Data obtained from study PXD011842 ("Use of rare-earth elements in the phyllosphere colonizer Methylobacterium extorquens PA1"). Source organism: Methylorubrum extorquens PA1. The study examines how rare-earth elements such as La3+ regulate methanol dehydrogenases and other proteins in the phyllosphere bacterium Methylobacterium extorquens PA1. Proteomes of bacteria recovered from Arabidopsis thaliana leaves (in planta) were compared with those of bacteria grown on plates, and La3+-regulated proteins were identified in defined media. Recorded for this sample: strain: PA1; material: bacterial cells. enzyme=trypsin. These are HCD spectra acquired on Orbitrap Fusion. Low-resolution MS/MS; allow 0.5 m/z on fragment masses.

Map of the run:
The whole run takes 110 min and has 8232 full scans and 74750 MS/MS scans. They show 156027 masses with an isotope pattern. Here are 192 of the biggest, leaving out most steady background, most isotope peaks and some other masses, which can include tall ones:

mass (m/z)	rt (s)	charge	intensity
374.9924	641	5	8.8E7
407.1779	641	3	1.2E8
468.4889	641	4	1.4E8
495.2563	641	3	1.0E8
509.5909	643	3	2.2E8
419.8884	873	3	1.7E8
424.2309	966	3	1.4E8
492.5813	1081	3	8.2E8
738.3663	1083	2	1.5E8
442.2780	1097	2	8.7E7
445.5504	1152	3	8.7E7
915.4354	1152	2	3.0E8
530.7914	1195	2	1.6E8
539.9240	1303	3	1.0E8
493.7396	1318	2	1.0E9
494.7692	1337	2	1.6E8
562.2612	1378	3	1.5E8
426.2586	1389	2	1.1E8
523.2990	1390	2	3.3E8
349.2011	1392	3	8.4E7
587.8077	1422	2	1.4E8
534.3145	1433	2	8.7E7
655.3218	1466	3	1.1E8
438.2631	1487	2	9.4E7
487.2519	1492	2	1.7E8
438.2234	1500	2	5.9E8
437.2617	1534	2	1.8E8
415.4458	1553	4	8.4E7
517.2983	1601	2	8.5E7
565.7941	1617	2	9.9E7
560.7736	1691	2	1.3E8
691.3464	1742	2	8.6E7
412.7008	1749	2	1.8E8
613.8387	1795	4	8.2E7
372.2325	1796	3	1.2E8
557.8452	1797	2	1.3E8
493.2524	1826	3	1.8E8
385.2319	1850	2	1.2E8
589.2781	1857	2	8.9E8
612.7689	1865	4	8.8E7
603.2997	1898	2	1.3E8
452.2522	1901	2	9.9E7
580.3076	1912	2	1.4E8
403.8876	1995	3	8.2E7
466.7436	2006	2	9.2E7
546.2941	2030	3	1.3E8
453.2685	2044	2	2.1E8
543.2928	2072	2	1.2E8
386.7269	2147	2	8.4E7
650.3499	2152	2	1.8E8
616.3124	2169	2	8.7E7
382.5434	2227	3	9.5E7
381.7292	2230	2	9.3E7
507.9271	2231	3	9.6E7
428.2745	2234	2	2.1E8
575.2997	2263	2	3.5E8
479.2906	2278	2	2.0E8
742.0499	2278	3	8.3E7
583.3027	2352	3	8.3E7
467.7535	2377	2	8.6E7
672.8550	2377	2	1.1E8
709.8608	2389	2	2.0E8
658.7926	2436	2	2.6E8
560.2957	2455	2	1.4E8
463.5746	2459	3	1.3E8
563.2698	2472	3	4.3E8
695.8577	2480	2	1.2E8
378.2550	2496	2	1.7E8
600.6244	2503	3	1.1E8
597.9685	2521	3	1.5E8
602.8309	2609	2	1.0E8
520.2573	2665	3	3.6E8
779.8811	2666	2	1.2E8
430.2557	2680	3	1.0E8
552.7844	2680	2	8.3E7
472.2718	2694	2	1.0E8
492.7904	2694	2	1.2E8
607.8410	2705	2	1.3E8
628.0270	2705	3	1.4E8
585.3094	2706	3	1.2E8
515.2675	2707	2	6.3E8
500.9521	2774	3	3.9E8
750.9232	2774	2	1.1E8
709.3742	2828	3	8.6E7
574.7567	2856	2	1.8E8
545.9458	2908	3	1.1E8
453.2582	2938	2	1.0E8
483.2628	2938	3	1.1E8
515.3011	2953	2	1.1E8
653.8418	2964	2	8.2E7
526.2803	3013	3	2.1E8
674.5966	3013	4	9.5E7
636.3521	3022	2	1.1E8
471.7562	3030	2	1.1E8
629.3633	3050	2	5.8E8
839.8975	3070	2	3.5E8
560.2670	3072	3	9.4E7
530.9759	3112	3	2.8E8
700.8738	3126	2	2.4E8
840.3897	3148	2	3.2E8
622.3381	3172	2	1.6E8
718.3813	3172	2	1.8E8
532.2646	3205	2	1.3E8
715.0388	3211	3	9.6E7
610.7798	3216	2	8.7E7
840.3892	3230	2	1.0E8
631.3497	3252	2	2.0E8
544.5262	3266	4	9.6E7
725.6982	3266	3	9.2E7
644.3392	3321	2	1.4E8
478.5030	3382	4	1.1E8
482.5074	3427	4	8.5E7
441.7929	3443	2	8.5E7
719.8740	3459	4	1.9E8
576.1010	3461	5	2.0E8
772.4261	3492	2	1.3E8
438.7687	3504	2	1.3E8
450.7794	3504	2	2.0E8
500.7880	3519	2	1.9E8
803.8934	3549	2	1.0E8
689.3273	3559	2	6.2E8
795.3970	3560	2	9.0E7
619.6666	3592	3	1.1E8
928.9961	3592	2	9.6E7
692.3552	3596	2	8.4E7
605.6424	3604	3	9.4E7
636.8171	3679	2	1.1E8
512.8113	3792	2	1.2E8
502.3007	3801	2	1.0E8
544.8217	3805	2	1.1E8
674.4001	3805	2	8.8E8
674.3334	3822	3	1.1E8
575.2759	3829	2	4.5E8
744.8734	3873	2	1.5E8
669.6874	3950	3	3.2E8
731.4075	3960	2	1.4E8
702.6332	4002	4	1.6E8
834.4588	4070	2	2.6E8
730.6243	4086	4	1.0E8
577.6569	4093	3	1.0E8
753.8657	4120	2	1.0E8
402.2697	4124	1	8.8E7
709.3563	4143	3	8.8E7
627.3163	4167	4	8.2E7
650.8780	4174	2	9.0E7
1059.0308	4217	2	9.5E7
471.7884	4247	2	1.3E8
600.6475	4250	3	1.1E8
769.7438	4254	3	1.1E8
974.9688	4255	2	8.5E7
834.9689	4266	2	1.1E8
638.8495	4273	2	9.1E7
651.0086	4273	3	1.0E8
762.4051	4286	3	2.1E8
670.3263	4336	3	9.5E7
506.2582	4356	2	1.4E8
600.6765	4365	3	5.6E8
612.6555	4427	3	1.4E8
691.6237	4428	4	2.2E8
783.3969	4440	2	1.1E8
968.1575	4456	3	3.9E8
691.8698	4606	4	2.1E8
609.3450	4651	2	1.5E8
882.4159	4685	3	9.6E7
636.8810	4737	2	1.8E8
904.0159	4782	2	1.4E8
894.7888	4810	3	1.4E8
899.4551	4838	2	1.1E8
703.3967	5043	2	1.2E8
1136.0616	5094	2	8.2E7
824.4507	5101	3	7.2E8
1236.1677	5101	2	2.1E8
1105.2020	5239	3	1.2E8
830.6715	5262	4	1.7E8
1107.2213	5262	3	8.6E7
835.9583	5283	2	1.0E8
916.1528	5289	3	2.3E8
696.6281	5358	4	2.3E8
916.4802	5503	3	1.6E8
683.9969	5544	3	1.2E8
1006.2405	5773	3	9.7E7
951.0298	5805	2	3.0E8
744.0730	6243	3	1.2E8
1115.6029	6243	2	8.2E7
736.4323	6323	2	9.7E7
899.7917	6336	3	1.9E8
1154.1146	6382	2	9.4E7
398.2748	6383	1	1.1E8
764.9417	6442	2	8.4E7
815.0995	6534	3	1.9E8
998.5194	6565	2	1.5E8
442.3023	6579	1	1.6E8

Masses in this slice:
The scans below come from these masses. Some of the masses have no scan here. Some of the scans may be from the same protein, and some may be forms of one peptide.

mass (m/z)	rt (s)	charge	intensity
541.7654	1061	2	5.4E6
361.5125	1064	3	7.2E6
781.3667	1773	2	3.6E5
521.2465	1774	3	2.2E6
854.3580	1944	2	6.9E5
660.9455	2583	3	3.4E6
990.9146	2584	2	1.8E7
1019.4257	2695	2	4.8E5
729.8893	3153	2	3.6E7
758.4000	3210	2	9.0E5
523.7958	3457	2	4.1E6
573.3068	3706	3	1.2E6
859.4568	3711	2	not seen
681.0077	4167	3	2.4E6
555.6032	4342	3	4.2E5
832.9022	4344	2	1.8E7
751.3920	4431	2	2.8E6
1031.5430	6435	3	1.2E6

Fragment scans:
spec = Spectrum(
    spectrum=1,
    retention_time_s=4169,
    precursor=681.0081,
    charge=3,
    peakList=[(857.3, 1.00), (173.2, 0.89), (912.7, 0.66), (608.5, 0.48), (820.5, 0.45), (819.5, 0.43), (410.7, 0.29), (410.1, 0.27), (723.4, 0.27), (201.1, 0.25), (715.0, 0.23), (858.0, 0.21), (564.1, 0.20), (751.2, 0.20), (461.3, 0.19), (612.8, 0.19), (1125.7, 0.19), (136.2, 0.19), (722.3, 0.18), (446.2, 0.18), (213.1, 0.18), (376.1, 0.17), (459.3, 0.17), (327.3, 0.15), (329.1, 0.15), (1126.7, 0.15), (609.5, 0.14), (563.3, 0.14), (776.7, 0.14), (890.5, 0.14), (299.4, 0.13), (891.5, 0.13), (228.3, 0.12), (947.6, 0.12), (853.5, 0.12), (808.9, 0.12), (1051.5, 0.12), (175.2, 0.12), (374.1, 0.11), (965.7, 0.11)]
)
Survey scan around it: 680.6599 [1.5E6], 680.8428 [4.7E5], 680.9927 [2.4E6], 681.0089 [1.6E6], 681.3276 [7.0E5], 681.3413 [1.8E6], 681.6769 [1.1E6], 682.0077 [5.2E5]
Assigned peaks: 857.3 = y14++, 173.2 = a2, 608.5 = y5, 723.4 = y6, 201.1 = b2, 751.2 = y12++, 612.8 = y10++, 1125.7 = y9, 136.2 = Y immonium, 376.1 = y9+++, 329.1 = b3, 1126.7 = y9 M+1, 609.5 = y5 M+1, 563.3 = y9++, 808.9 = y13++, 965.7 = y8
Best candidate: SIQPDYLVC[Carbamidomethyl]LEDGRTFK
How sure: very strong
Protein: Transcriptional regulatory protein mucR (mucR, A0A2N9AZ28, Methylorubrum extorquens)

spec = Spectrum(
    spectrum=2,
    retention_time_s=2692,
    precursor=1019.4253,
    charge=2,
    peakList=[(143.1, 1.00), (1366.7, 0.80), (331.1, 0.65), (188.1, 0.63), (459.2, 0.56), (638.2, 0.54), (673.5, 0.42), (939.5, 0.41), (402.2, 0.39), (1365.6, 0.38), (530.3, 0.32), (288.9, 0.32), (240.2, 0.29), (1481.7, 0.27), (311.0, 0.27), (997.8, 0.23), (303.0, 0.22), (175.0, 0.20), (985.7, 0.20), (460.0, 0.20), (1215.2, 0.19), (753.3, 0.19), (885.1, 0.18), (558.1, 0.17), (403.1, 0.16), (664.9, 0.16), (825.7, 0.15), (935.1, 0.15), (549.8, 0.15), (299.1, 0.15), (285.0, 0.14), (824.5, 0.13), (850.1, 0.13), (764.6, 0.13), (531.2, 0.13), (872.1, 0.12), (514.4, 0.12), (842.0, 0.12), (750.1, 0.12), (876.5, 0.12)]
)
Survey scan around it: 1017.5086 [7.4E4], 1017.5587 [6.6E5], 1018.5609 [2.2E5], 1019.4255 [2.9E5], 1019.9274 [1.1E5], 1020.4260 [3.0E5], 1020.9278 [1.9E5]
Assigned peaks: 143.1 = a1, 331.1 = b2, 459.2 = b4, 638.2 = y5, 673.5 = b6, 939.5 = y8, 402.2 = b3, 1365.6 = y12, 530.3 = a5, 303.0 = a2, 175.0 = y1, 753.3 = y6, 558.1 = b5, 824.5 = y7
Best candidate: [Carbamidomethyl]-LC[Carbamidomethyl]AGVDPNSQDADAC[Carbamidomethyl]MTR
How sure: strong
Protein: 3',5'-cyclic-nucleotide phosphodiesterase (KEC54_04695, A0A1P8QJZ2, Methylorubrum extorquens)

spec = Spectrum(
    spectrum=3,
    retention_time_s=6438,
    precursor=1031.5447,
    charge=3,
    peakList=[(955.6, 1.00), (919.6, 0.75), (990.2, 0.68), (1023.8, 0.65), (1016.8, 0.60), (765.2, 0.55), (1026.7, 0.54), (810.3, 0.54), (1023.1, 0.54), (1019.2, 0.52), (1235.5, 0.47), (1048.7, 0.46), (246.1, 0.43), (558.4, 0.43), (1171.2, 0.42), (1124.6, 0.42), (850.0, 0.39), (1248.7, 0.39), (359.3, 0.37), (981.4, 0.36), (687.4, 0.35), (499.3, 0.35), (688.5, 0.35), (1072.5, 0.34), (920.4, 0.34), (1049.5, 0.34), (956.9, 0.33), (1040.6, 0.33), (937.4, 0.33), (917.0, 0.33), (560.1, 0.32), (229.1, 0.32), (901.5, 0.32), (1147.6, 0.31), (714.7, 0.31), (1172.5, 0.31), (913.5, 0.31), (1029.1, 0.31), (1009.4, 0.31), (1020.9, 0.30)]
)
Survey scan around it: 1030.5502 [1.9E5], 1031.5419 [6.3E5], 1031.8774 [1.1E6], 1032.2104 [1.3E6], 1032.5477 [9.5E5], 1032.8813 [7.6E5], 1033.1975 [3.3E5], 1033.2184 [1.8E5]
Assigned peaks: 919.6 = y8, 810.3 = b16++, 1023.1 = b20++, 1048.7 = y9, 246.1 = y2, 558.4 = y5, 1248.7 = y11, 359.3 = y3, 687.4 = y6, 920.4 = y8 M+1, 1049.5 = y9 M+1, 956.9 = y18++, 1147.6 = y10
Best candidate: ALMDLSVAEHLPLGNGILTVETMEQALAR
How sure: strong
Protein: 6,7-dimethyl-8-ribityllumazine synthase (ribH, A9VYV8, Methylorubrum extorquens)

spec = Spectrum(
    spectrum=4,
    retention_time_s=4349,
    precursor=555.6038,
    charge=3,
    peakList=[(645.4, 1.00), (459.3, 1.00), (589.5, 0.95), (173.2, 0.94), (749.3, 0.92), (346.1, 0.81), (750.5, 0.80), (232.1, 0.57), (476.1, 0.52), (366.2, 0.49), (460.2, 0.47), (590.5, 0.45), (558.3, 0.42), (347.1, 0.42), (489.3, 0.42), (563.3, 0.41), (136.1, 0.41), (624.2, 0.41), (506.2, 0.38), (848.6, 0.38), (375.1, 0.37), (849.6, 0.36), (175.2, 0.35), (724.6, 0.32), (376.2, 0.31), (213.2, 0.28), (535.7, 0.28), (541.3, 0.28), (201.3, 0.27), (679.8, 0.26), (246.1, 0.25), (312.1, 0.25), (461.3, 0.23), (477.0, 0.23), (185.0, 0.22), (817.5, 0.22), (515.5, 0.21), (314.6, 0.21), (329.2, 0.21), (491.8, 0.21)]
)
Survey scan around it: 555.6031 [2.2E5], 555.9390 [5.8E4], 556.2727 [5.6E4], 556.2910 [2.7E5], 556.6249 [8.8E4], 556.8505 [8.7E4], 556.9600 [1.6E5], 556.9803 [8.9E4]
Against scan 1, this peptide measures about 376.21 Da lighter. The peaks in common include that scan's b2 and b3. Moved by the same mass: scan 1's y5 to 232.1 (y2 here), y8 to 589.5 (y5 here), y9 to 749.3 (y6 here).
Assigned peaks: 589.5 = y5, 173.2 = a2, 749.3 = y6, 232.1 = y2, 476.1 = y4, 590.5 = y5 M+1, 136.1 = Y immonium, 848.6 = y7, 175.2 = y1, 541.3 = b5, 201.3 = b2, 312.1 = b3-NH3, 477.0 = y4 M+1, 817.5 = b7, 329.2 = b3
Best candidate: SIQPDYLVC[Carbamidomethyl]LEDGR
How sure: very strong
Protein: Transcriptional regulatory protein mucR (mucR, A0A2N9AZ28, Methylorubrum extorquens)

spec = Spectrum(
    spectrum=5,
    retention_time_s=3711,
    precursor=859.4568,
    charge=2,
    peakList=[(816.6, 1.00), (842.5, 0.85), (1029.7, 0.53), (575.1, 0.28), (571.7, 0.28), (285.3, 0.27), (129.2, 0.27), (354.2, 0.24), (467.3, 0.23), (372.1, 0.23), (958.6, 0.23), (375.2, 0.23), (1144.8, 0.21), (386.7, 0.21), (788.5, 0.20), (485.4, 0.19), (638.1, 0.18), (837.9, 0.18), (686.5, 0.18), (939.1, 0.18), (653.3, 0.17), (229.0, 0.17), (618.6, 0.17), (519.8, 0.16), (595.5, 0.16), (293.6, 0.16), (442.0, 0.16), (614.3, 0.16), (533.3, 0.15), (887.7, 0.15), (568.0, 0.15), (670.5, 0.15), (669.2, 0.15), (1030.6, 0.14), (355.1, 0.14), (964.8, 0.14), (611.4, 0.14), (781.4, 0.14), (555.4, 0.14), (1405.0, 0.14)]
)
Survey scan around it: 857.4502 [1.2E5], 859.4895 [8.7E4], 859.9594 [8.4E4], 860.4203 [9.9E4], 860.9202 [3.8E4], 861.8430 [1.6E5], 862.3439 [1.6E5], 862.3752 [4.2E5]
Assigned peaks: 1029.7 = y10, 958.6 = y9, 1144.8 = y11, 788.5 = y7, 887.7 = y8, 1030.6 = y10 M+1
Best candidate: KAGGPYDAAVALGC[Carbamidomethyl]VIR
How sure: strong
Protein: 6,7-dimethyl-8-ribityllumazine synthase (ribH, A9VYV8, Methylorubrum extorquens)

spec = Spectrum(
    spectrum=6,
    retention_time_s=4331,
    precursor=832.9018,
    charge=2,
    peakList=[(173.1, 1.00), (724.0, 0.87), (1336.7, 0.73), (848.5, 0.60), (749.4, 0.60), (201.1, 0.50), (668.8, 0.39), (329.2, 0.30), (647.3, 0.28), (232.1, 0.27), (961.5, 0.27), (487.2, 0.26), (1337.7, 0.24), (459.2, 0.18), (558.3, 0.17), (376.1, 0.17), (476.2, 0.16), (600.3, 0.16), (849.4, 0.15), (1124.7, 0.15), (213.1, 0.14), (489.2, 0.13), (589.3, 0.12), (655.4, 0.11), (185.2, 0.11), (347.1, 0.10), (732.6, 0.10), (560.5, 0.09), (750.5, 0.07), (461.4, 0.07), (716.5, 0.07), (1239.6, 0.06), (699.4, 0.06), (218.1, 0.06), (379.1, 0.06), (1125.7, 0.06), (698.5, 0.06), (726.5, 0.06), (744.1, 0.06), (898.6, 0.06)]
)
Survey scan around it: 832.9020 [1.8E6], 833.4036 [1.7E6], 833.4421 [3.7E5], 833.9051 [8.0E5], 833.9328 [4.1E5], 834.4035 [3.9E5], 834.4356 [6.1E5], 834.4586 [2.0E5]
Same neutral mass as scan 4, in a different charge state and at about the same time. Shared peaks include scan 4's b2, b3, y2, y4, y5, y6 and y7.
Assigned peaks: 173.1 = a2, 724.0 = y12-H2O++, 1336.7 = y11, 848.5 = y7, 749.4 = y6, 201.1 = b2, 668.8 = y11++, 329.2 = b3, 232.1 = y2, 961.5 = y8, 1337.7 = y11 M+1, 459.2 = y4-NH3, 476.2 = y4, 849.4 = y7 M+1, 1124.7 = y9, 589.3 = y5, 347.1 = y3, 750.5 = y6 M+1, 1239.6 = y10, 1125.7 = y9 M+1, 898.6 = b8-H2O
Best candidate: SIQPDYLVC[Carbamidomethyl]LEDGR
How sure: very strong
Protein: Transcriptional regulatory protein mucR (mucR, A0A2N9AZ28, Methylorubrum extorquens)

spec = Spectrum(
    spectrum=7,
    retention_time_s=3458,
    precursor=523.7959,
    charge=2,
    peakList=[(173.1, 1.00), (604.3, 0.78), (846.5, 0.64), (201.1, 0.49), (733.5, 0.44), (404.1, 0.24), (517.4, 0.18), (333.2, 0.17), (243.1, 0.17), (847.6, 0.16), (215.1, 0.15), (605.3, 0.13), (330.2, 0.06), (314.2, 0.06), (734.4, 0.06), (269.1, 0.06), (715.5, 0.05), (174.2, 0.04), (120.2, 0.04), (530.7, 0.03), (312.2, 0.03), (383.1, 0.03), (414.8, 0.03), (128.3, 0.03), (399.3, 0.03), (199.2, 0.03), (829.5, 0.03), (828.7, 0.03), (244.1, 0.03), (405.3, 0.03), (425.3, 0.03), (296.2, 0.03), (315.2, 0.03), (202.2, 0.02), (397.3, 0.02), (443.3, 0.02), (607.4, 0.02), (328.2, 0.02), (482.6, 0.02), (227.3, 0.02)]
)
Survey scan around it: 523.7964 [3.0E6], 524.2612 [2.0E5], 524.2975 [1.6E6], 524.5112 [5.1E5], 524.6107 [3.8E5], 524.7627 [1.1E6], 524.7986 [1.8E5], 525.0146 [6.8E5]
Assigned peaks: 173.1 = a2, 604.3 = y6, 846.5 = y8, 201.1 = b2, 733.5 = y7, 404.1 = y4, 517.4 = y5, 333.2 = y3, 847.6 = y8 M+1, 605.3 = y6 M+1, 314.2 = b3, 734.4 = y7 M+1, 715.5 = y7-H2O, 829.5 = y8-NH3, 405.3 = y4 M+1, 425.3 = b4-H2O, 296.2 = b3-H2O, 443.3 = b4
Best candidate: SILESLAGTR
How sure: very strong
Protein: 6,7-dimethyl-8-ribityllumazine synthase (ribH, A9VYV8, Methylorubrum extorquens)

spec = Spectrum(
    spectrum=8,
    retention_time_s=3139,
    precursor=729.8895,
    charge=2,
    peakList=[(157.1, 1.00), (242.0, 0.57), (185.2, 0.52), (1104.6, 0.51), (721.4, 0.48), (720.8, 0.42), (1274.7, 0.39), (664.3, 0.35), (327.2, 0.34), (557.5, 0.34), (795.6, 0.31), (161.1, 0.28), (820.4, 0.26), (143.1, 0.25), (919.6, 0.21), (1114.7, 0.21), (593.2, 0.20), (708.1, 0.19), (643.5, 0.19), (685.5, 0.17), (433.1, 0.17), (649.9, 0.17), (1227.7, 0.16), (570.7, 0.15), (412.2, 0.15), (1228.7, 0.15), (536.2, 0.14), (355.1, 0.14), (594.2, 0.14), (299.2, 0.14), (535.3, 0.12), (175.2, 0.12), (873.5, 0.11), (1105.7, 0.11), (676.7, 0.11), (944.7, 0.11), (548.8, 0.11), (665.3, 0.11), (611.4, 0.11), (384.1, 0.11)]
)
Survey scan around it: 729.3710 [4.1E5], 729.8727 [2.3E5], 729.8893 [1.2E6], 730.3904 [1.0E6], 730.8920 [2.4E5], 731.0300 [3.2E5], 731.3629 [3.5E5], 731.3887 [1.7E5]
Assigned peaks: 157.1 = a2, 242.0 = b3, 185.2 = b2, 1104.6 = y11, 720.8 = precursor-H2O++, 1274.7 = y13, 664.3 = y7, 795.6 = b8, 161.1 = y2, 820.4 = y8, 143.1 = y2-H2O, 919.6 = y9, 685.5 = b14++ or y14-H2O++, 649.9 = b13++, 1227.7 = b12, 412.2 = b5, 1228.7 = b12 M+1, 1105.7 = y11 M+1, 665.3 = y7 M+1, 611.4 = a7
Best candidate: AIGLGQVRPGYDAAA
How sure: very strong
Protein: Transcriptional regulatory protein mucR (mucR, A0A2N9AZ28, Methylorubrum extorquens)

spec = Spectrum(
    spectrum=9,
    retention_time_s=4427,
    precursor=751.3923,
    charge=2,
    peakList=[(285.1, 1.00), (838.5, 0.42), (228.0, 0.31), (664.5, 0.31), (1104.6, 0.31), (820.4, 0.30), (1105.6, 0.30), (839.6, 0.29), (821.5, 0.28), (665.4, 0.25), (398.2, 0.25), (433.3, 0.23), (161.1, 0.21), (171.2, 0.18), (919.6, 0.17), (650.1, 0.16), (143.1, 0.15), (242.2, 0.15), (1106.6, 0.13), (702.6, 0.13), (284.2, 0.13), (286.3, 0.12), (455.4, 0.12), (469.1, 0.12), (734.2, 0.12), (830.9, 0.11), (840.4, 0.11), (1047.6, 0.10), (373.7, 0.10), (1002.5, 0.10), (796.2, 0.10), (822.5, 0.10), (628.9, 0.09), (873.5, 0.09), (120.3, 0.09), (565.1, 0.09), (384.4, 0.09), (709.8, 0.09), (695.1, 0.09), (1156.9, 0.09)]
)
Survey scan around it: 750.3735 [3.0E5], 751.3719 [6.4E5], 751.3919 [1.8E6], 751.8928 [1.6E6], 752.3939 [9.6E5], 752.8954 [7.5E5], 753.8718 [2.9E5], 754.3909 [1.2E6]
Compared with scan 8, this peptide measures about 43.01 Da heavier. Recurring here: that scan's y2, y7, y8, y9 and y11. Shifted by that mass: scan 8's b2 to 228.0, b3 to 285.1, b5 to 455.4, b8 to 838.5.
Assigned peaks: 285.1 = b3, 838.5 = b8, 228.0 = b2, 664.5 = y7, 1104.6 = y11, 820.4 = y8, 839.6 = b8 M+1, 398.2 = b4, 161.1 = y2, 919.6 = y9, 143.1 = y2-H2O, 455.4 = b5, 1047.6 = y10
Best candidate: [Carbamyl]-AIGLGQVRPGYDAAA
How sure: strong
Protein: Transcriptional regulatory protein mucR (mucR, A0A2N9AZ28, Methylorubrum extorquens)

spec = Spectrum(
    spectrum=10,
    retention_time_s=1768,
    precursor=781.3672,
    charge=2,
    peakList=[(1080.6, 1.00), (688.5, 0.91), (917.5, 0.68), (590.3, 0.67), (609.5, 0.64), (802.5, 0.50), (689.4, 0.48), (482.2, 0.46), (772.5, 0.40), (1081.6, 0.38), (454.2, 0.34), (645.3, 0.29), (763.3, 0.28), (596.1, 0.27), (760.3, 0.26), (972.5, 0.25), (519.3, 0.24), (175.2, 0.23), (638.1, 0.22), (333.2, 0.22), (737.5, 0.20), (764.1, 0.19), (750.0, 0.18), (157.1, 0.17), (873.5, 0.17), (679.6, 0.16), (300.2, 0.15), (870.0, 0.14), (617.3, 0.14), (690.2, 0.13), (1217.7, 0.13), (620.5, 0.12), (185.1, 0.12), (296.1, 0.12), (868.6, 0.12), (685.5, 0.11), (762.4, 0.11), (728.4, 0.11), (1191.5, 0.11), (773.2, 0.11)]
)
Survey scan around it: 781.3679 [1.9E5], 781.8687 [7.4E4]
Assigned peaks: 1080.6 = y10, 688.5 = y13++, 917.5 = y9, 590.3 = y6, 609.5 = y11++, 802.5 = y8, 689.4 = y7, 482.2 = b5, 772.5 = precursor-H2O++, 1081.6 = y10 M+1, 454.2 = a5, 645.3 = b6, 760.3 = b7, 972.5 = b9, 519.3 = y5, 175.2 = y1, 638.1 = y12++, 333.2 = y3, 157.1 = y1-H2O, 873.5 = b8, 679.6 = y13-H2O++, 617.3 = a6, 690.2 = y7 M+1, 1217.7 = y11
Best candidate: GETGHYDIVAGESAR
How sure: very strong
Protein: 6,7-dimethyl-8-ribityllumazine synthase (ribH, A9VYV8, Methylorubrum extorquens)

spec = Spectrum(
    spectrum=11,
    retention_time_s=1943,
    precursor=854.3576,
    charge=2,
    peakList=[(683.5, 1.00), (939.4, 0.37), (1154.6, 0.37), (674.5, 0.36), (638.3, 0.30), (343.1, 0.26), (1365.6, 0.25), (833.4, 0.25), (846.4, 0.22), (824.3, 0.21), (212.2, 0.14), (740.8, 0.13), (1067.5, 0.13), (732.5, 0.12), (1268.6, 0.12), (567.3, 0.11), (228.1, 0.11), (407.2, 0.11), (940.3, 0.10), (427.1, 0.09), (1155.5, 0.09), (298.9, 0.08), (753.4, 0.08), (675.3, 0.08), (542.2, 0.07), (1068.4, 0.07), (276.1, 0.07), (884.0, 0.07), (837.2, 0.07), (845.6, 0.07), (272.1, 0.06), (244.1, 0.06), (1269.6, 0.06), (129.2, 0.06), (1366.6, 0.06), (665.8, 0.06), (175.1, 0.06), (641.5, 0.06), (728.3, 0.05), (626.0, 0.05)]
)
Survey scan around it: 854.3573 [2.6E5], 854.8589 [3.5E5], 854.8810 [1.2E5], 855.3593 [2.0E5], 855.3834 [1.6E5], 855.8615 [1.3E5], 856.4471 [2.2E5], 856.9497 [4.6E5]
Compared with scan 2, the neutral mass is about 330.14 Da lighter. The peaks in common include scan 2's y1, y5, y6, y7, y8 and y12. Shifted by that mass: that scan's b4 to 129.2 (b2 here), b5 to 228.1 (b3 here), b6 to 343.1 (b4 here).
Assigned peaks: 683.5 = y12++, 939.4 = y8, 1154.6 = y10, 674.5 = y12-H2O++, 638.3 = y5, 343.1 = b4, 1365.6 = y12, 824.3 = y7, 740.8 = y13++, 1067.5 = y9, 1268.6 = y11, 567.3 = y4, 228.1 = b3, 407.2 = y3, 940.3 = y8 M+1, 1155.5 = y10 M+1, 753.4 = y6, 1068.4 = y9 M+1, 845.6 = precursor-H2O++, 1269.6 = y11 M+1, 129.2 = b2, 1366.6 = y12 M+1, 175.1 = y1, 641.5 = b7, 626.0 = y11-H2O++
Best candidate: AGVDPNSQDADAC[Carbamidomethyl]MTR
How sure: very strong
Protein: 3',5'-cyclic-nucleotide phosphodiesterase (KEC54_04695, A0A1P8QJZ2, Methylorubrum extorquens)

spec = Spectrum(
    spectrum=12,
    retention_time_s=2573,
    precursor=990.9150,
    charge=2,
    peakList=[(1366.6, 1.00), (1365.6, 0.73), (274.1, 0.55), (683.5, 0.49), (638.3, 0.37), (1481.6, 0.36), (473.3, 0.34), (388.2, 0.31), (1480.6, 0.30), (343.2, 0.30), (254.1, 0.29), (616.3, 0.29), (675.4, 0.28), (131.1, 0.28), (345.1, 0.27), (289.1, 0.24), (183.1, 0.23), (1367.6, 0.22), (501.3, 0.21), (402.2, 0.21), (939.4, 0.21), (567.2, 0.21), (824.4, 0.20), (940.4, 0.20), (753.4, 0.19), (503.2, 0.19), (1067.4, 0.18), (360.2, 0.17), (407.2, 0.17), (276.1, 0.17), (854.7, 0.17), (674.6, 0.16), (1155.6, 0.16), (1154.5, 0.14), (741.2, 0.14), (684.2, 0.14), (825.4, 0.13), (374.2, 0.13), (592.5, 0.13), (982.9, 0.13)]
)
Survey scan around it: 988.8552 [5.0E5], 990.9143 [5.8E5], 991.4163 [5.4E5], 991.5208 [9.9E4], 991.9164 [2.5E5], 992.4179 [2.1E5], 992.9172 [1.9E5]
Against scan 2, the neutral mass is about 57.02 Da lighter. Shared peaks include scan 2's y5, y6, y7, y8 and y12. Moved by the same mass: that scan's b2 to 274.1, b3 to 345.1, b4 to 402.2, b5 to 501.3, b6 to 616.3.
Assigned peaks: 1365.6 = y12, 274.1 = b2, 683.5 = y12++, 638.3 = y5, 473.3 = a5, 1480.6 = y13, 616.3 = b6, 345.1 = b3, 501.3 = b5, 402.2 = b4, 939.4 = y8, 567.2 = y4, 824.4 = y7, 753.4 = y6, 1067.4 = y9, 407.2 = y3, 276.1 = y2, 854.7 = y16++, 1154.5 = y10, 825.4 = y7 M+1, 374.2 = a4
Best candidate: LC[Carbamidomethyl]AGVDPNSQDADAC[Carbamidomethyl]MTR
How sure: very strong
Protein: 3',5'-cyclic-nucleotide phosphodiesterase (KEC54_04695, A0A1P8QJZ2, Methylorubrum extorquens)

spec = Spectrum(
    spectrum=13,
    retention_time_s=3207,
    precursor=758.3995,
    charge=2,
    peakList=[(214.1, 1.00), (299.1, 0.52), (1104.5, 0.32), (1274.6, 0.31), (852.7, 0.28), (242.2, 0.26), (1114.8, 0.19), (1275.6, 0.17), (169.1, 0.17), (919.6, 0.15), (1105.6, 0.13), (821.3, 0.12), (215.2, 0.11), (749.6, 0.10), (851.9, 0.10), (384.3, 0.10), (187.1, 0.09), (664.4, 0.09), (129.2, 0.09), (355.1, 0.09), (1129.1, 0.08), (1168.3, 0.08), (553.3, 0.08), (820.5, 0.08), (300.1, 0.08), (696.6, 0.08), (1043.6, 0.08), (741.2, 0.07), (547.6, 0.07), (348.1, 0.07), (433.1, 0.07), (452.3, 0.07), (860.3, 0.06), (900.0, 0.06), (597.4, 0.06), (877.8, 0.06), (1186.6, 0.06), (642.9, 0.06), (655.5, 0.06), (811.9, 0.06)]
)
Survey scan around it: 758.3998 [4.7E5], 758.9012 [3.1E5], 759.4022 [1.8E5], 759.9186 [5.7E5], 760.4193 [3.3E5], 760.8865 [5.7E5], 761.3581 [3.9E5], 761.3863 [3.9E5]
Compared with scan 8, this peptide measures about 57.02 Da heavier. Recurring here: scan 8's y7, y8, y9, y11 and y13. Shifted by that mass: that scan's b2 to 242.2, b3 to 299.1, b8 to 852.7.
Assigned peaks: 214.1 = a2, 299.1 = b3, 1104.5 = y11, 1274.6 = y13, 852.7 = b8, 242.2 = b2, 1275.6 = y13 M+1, 919.6 = y9, 1105.6 = y11 M+1, 749.6 = precursor-H2O++, 384.3 = a4, 664.4 = y7, 129.2 = b1, 553.3 = y11++, 820.5 = y8, 696.6 = b7, 597.4 = b6, 642.9 = b12++
Best candidate: [Carbamidomethyl]-AIGLGQVRPGYDAAA
How sure: strong
Protein: Transcriptional regulatory protein mucR (mucR, A0A2N9AZ28, Methylorubrum extorquens)

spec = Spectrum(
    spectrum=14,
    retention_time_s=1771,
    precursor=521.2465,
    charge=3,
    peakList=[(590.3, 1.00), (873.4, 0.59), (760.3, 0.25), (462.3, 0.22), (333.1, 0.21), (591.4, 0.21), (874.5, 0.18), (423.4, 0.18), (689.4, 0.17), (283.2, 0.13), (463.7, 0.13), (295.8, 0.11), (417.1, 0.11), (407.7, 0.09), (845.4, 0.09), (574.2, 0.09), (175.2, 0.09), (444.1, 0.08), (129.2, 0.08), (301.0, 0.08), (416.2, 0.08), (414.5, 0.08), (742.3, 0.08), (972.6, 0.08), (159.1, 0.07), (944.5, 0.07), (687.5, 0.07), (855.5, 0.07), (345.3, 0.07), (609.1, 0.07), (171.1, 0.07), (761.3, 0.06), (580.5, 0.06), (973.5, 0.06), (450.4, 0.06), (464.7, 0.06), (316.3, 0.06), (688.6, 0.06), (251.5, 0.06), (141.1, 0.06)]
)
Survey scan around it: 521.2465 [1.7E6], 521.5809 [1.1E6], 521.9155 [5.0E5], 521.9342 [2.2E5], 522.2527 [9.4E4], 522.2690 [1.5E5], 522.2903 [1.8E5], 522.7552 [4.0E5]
Same neutral mass as scan 10, at another charge and at about the same time. The peaks in common include scan 10's b7, b8, b9, y1, y3, y6 and y7.
Assigned peaks: 590.3 = y6, 873.4 = b8, 760.3 = b7, 462.3 = y4, 333.1 = y3, 591.4 = y6 M+1, 874.5 = b8 M+1, 689.4 = y7, 295.8 = y6++, 845.4 = a8, 175.2 = y1, 742.3 = b7-H2O, 972.6 = b9, 159.1 = a2, 855.5 = b8-H2O, 761.3 = b7 M+1, 450.4 = y9-H2O++
Best candidate: GETGHYDIVAGESAR
How sure: very strong
Protein: 6,7-dimethyl-8-ribityllumazine synthase (ribH, A9VYV8, Methylorubrum extorquens)

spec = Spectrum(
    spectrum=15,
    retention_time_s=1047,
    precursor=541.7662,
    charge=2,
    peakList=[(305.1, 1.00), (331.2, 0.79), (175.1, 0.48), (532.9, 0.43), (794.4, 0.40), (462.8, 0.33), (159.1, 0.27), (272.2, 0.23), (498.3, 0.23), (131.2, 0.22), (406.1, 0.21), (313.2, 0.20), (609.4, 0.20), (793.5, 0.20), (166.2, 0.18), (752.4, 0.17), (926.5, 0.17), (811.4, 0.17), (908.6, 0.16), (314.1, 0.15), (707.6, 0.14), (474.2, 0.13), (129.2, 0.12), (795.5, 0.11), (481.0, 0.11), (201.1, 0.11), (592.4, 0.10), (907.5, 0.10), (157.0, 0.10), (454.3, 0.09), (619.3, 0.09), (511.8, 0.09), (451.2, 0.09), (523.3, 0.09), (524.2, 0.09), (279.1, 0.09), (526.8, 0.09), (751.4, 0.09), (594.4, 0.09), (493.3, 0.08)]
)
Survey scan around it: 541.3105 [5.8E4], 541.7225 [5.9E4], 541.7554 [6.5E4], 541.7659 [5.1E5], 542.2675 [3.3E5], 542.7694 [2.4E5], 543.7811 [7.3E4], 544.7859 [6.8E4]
Assigned peaks: 305.1 = y4++, 331.2 = y2, 175.1 = y1, 532.9 = precursor-H2O++, 794.4 = y6-NH3, 462.8 = y7++, 159.1 = b2, 272.2 = b3, 498.3 = y8++, 131.2 = a2, 313.2 = y2-H2O, 609.4 = y4, 752.4 = b7, 811.4 = y6, 908.6 = b8, 474.2 = b5, 795.5 = y6-NH3 M+1, 592.4 = y4-NH3, 619.3 = b6-H2O
Best candidate: SAISDYDRR
How sure: very strong
Protein: 3',5'-cyclic-nucleotide phosphodiesterase (KEC54_04695, A0A1P8QJZ2, Methylorubrum extorquens)

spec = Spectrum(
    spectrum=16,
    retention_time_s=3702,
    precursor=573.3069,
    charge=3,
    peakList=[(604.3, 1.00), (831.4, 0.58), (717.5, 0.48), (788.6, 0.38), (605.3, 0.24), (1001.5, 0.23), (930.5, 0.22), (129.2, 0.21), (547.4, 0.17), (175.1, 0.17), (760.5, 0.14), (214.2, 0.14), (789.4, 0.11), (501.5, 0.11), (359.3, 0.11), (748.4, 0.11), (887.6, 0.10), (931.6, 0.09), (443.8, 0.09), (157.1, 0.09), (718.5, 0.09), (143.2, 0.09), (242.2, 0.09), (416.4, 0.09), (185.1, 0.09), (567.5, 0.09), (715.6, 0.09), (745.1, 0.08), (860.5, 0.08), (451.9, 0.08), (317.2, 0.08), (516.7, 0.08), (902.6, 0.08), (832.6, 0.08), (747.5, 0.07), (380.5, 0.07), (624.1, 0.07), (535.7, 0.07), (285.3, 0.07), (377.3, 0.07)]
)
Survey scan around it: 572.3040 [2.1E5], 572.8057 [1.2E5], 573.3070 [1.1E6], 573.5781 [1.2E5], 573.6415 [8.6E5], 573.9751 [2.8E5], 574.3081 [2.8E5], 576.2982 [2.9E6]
Assigned peaks: 604.3 = y5, 831.4 = b9, 717.5 = y6, 788.6 = y7, 605.3 = y5 M+1, 1001.5 = b11, 930.5 = b10, 129.2 = b3++, 547.4 = y4, 175.1 = y1, 789.4 = y7 M+1, 501.5 = b11++, 359.3 = y6++, 887.6 = y8, 931.6 = b10 M+1, 157.1 = y1-H2O, 718.5 = y6 M+1, 416.4 = b9++, 567.5 = precursor-H2O+++, 832.6 = b9 M+1
Best candidate: KAGGPYDAAVALGC[Carbamidomethyl]VIR
How sure: very strong
Protein: 6,7-dimethyl-8-ribityllumazine synthase (ribH, A9VYV8, Methylorubrum extorquens)

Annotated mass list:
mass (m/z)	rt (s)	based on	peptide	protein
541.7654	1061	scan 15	SAISDYDRR	3',5'-cyclic-nucleotide phosphodiesterase (A0A1P8QJZ2)
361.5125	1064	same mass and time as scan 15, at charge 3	SAISDYDRR	3',5'-cyclic-nucleotide phosphodiesterase (A0A1P8QJZ2)
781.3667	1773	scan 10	GETGHYDIVAGESAR	ribH
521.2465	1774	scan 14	GETGHYDIVAGESAR	ribH
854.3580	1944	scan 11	AGVDPNSQDADAC[Carbamidomethyl]MTR	3',5'-cyclic-nucleotide phosphodiesterase (A0A1P8QJZ2)
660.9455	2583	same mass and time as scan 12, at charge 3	LC[Carbamidomethyl]AGVDPNSQDADAC[Carbamidomethyl]MTR	3',5'-cyclic-nucleotide phosphodiesterase (A0A1P8QJZ2)
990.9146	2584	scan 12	LC[Carbamidomethyl]AGVDPNSQDADAC[Carbamidomethyl]MTR	3',5'-cyclic-nucleotide phosphodiesterase (A0A1P8QJZ2)
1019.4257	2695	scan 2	[Carbamidomethyl]-LC[Carbamidomethyl]AGVDPNSQDADAC[Carbamidomethyl]MTR	3',5'-cyclic-nucleotide phosphodiesterase (A0A1P8QJZ2)
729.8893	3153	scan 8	AIGLGQVRPGYDAAA	mucR
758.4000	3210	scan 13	[Carbamidomethyl]-AIGLGQVRPGYDAAA	mucR
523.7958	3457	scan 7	SILESLAGTR	ribH
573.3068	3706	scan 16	KAGGPYDAAVALGC[Carbamidomethyl]VIR	ribH
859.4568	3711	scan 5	KAGGPYDAAVALGC[Carbamidomethyl]VIR	ribH
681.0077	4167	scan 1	SIQPDYLVC[Carbamidomethyl]LEDGRTFK	mucR
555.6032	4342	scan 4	SIQPDYLVC[Carbamidomethyl]LEDGR	mucR
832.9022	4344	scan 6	SIQPDYLVC[Carbamidomethyl]LEDGR	mucR
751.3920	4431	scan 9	[Carbamyl]-AIGLGQVRPGYDAAA	mucR
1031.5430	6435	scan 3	ALMDLSVAEHLPLGNGILTVETMEQALAR	ribH

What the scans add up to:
- Scans 1, 4, 6, 8, 9 and 13: 3 peptides of Transcriptional regulatory protein mucR (mucR, A0A2N9AZ28, Methylorubrum extorquens). These scans cover residues 80-96 and 140-154 of its 154 residues.
- Scans 2, 11, 12 and 15: 3 peptides of 3',5'-cyclic-nucleotide phosphodiesterase (KEC54_04695, A0A1P8QJZ2, Methylorubrum extorquens). These scans cover residues 55-72 and 83-91 of its 102 residues.
- Scans 3, 5, 7, 10, 14 and 16: 4 peptides of 6,7-dimethyl-8-ribityllumazine synthase (ribH, A9VYV8, Methylorubrum extorquens). These scans cover residues 17-26 and 81-141 of its 173 residues.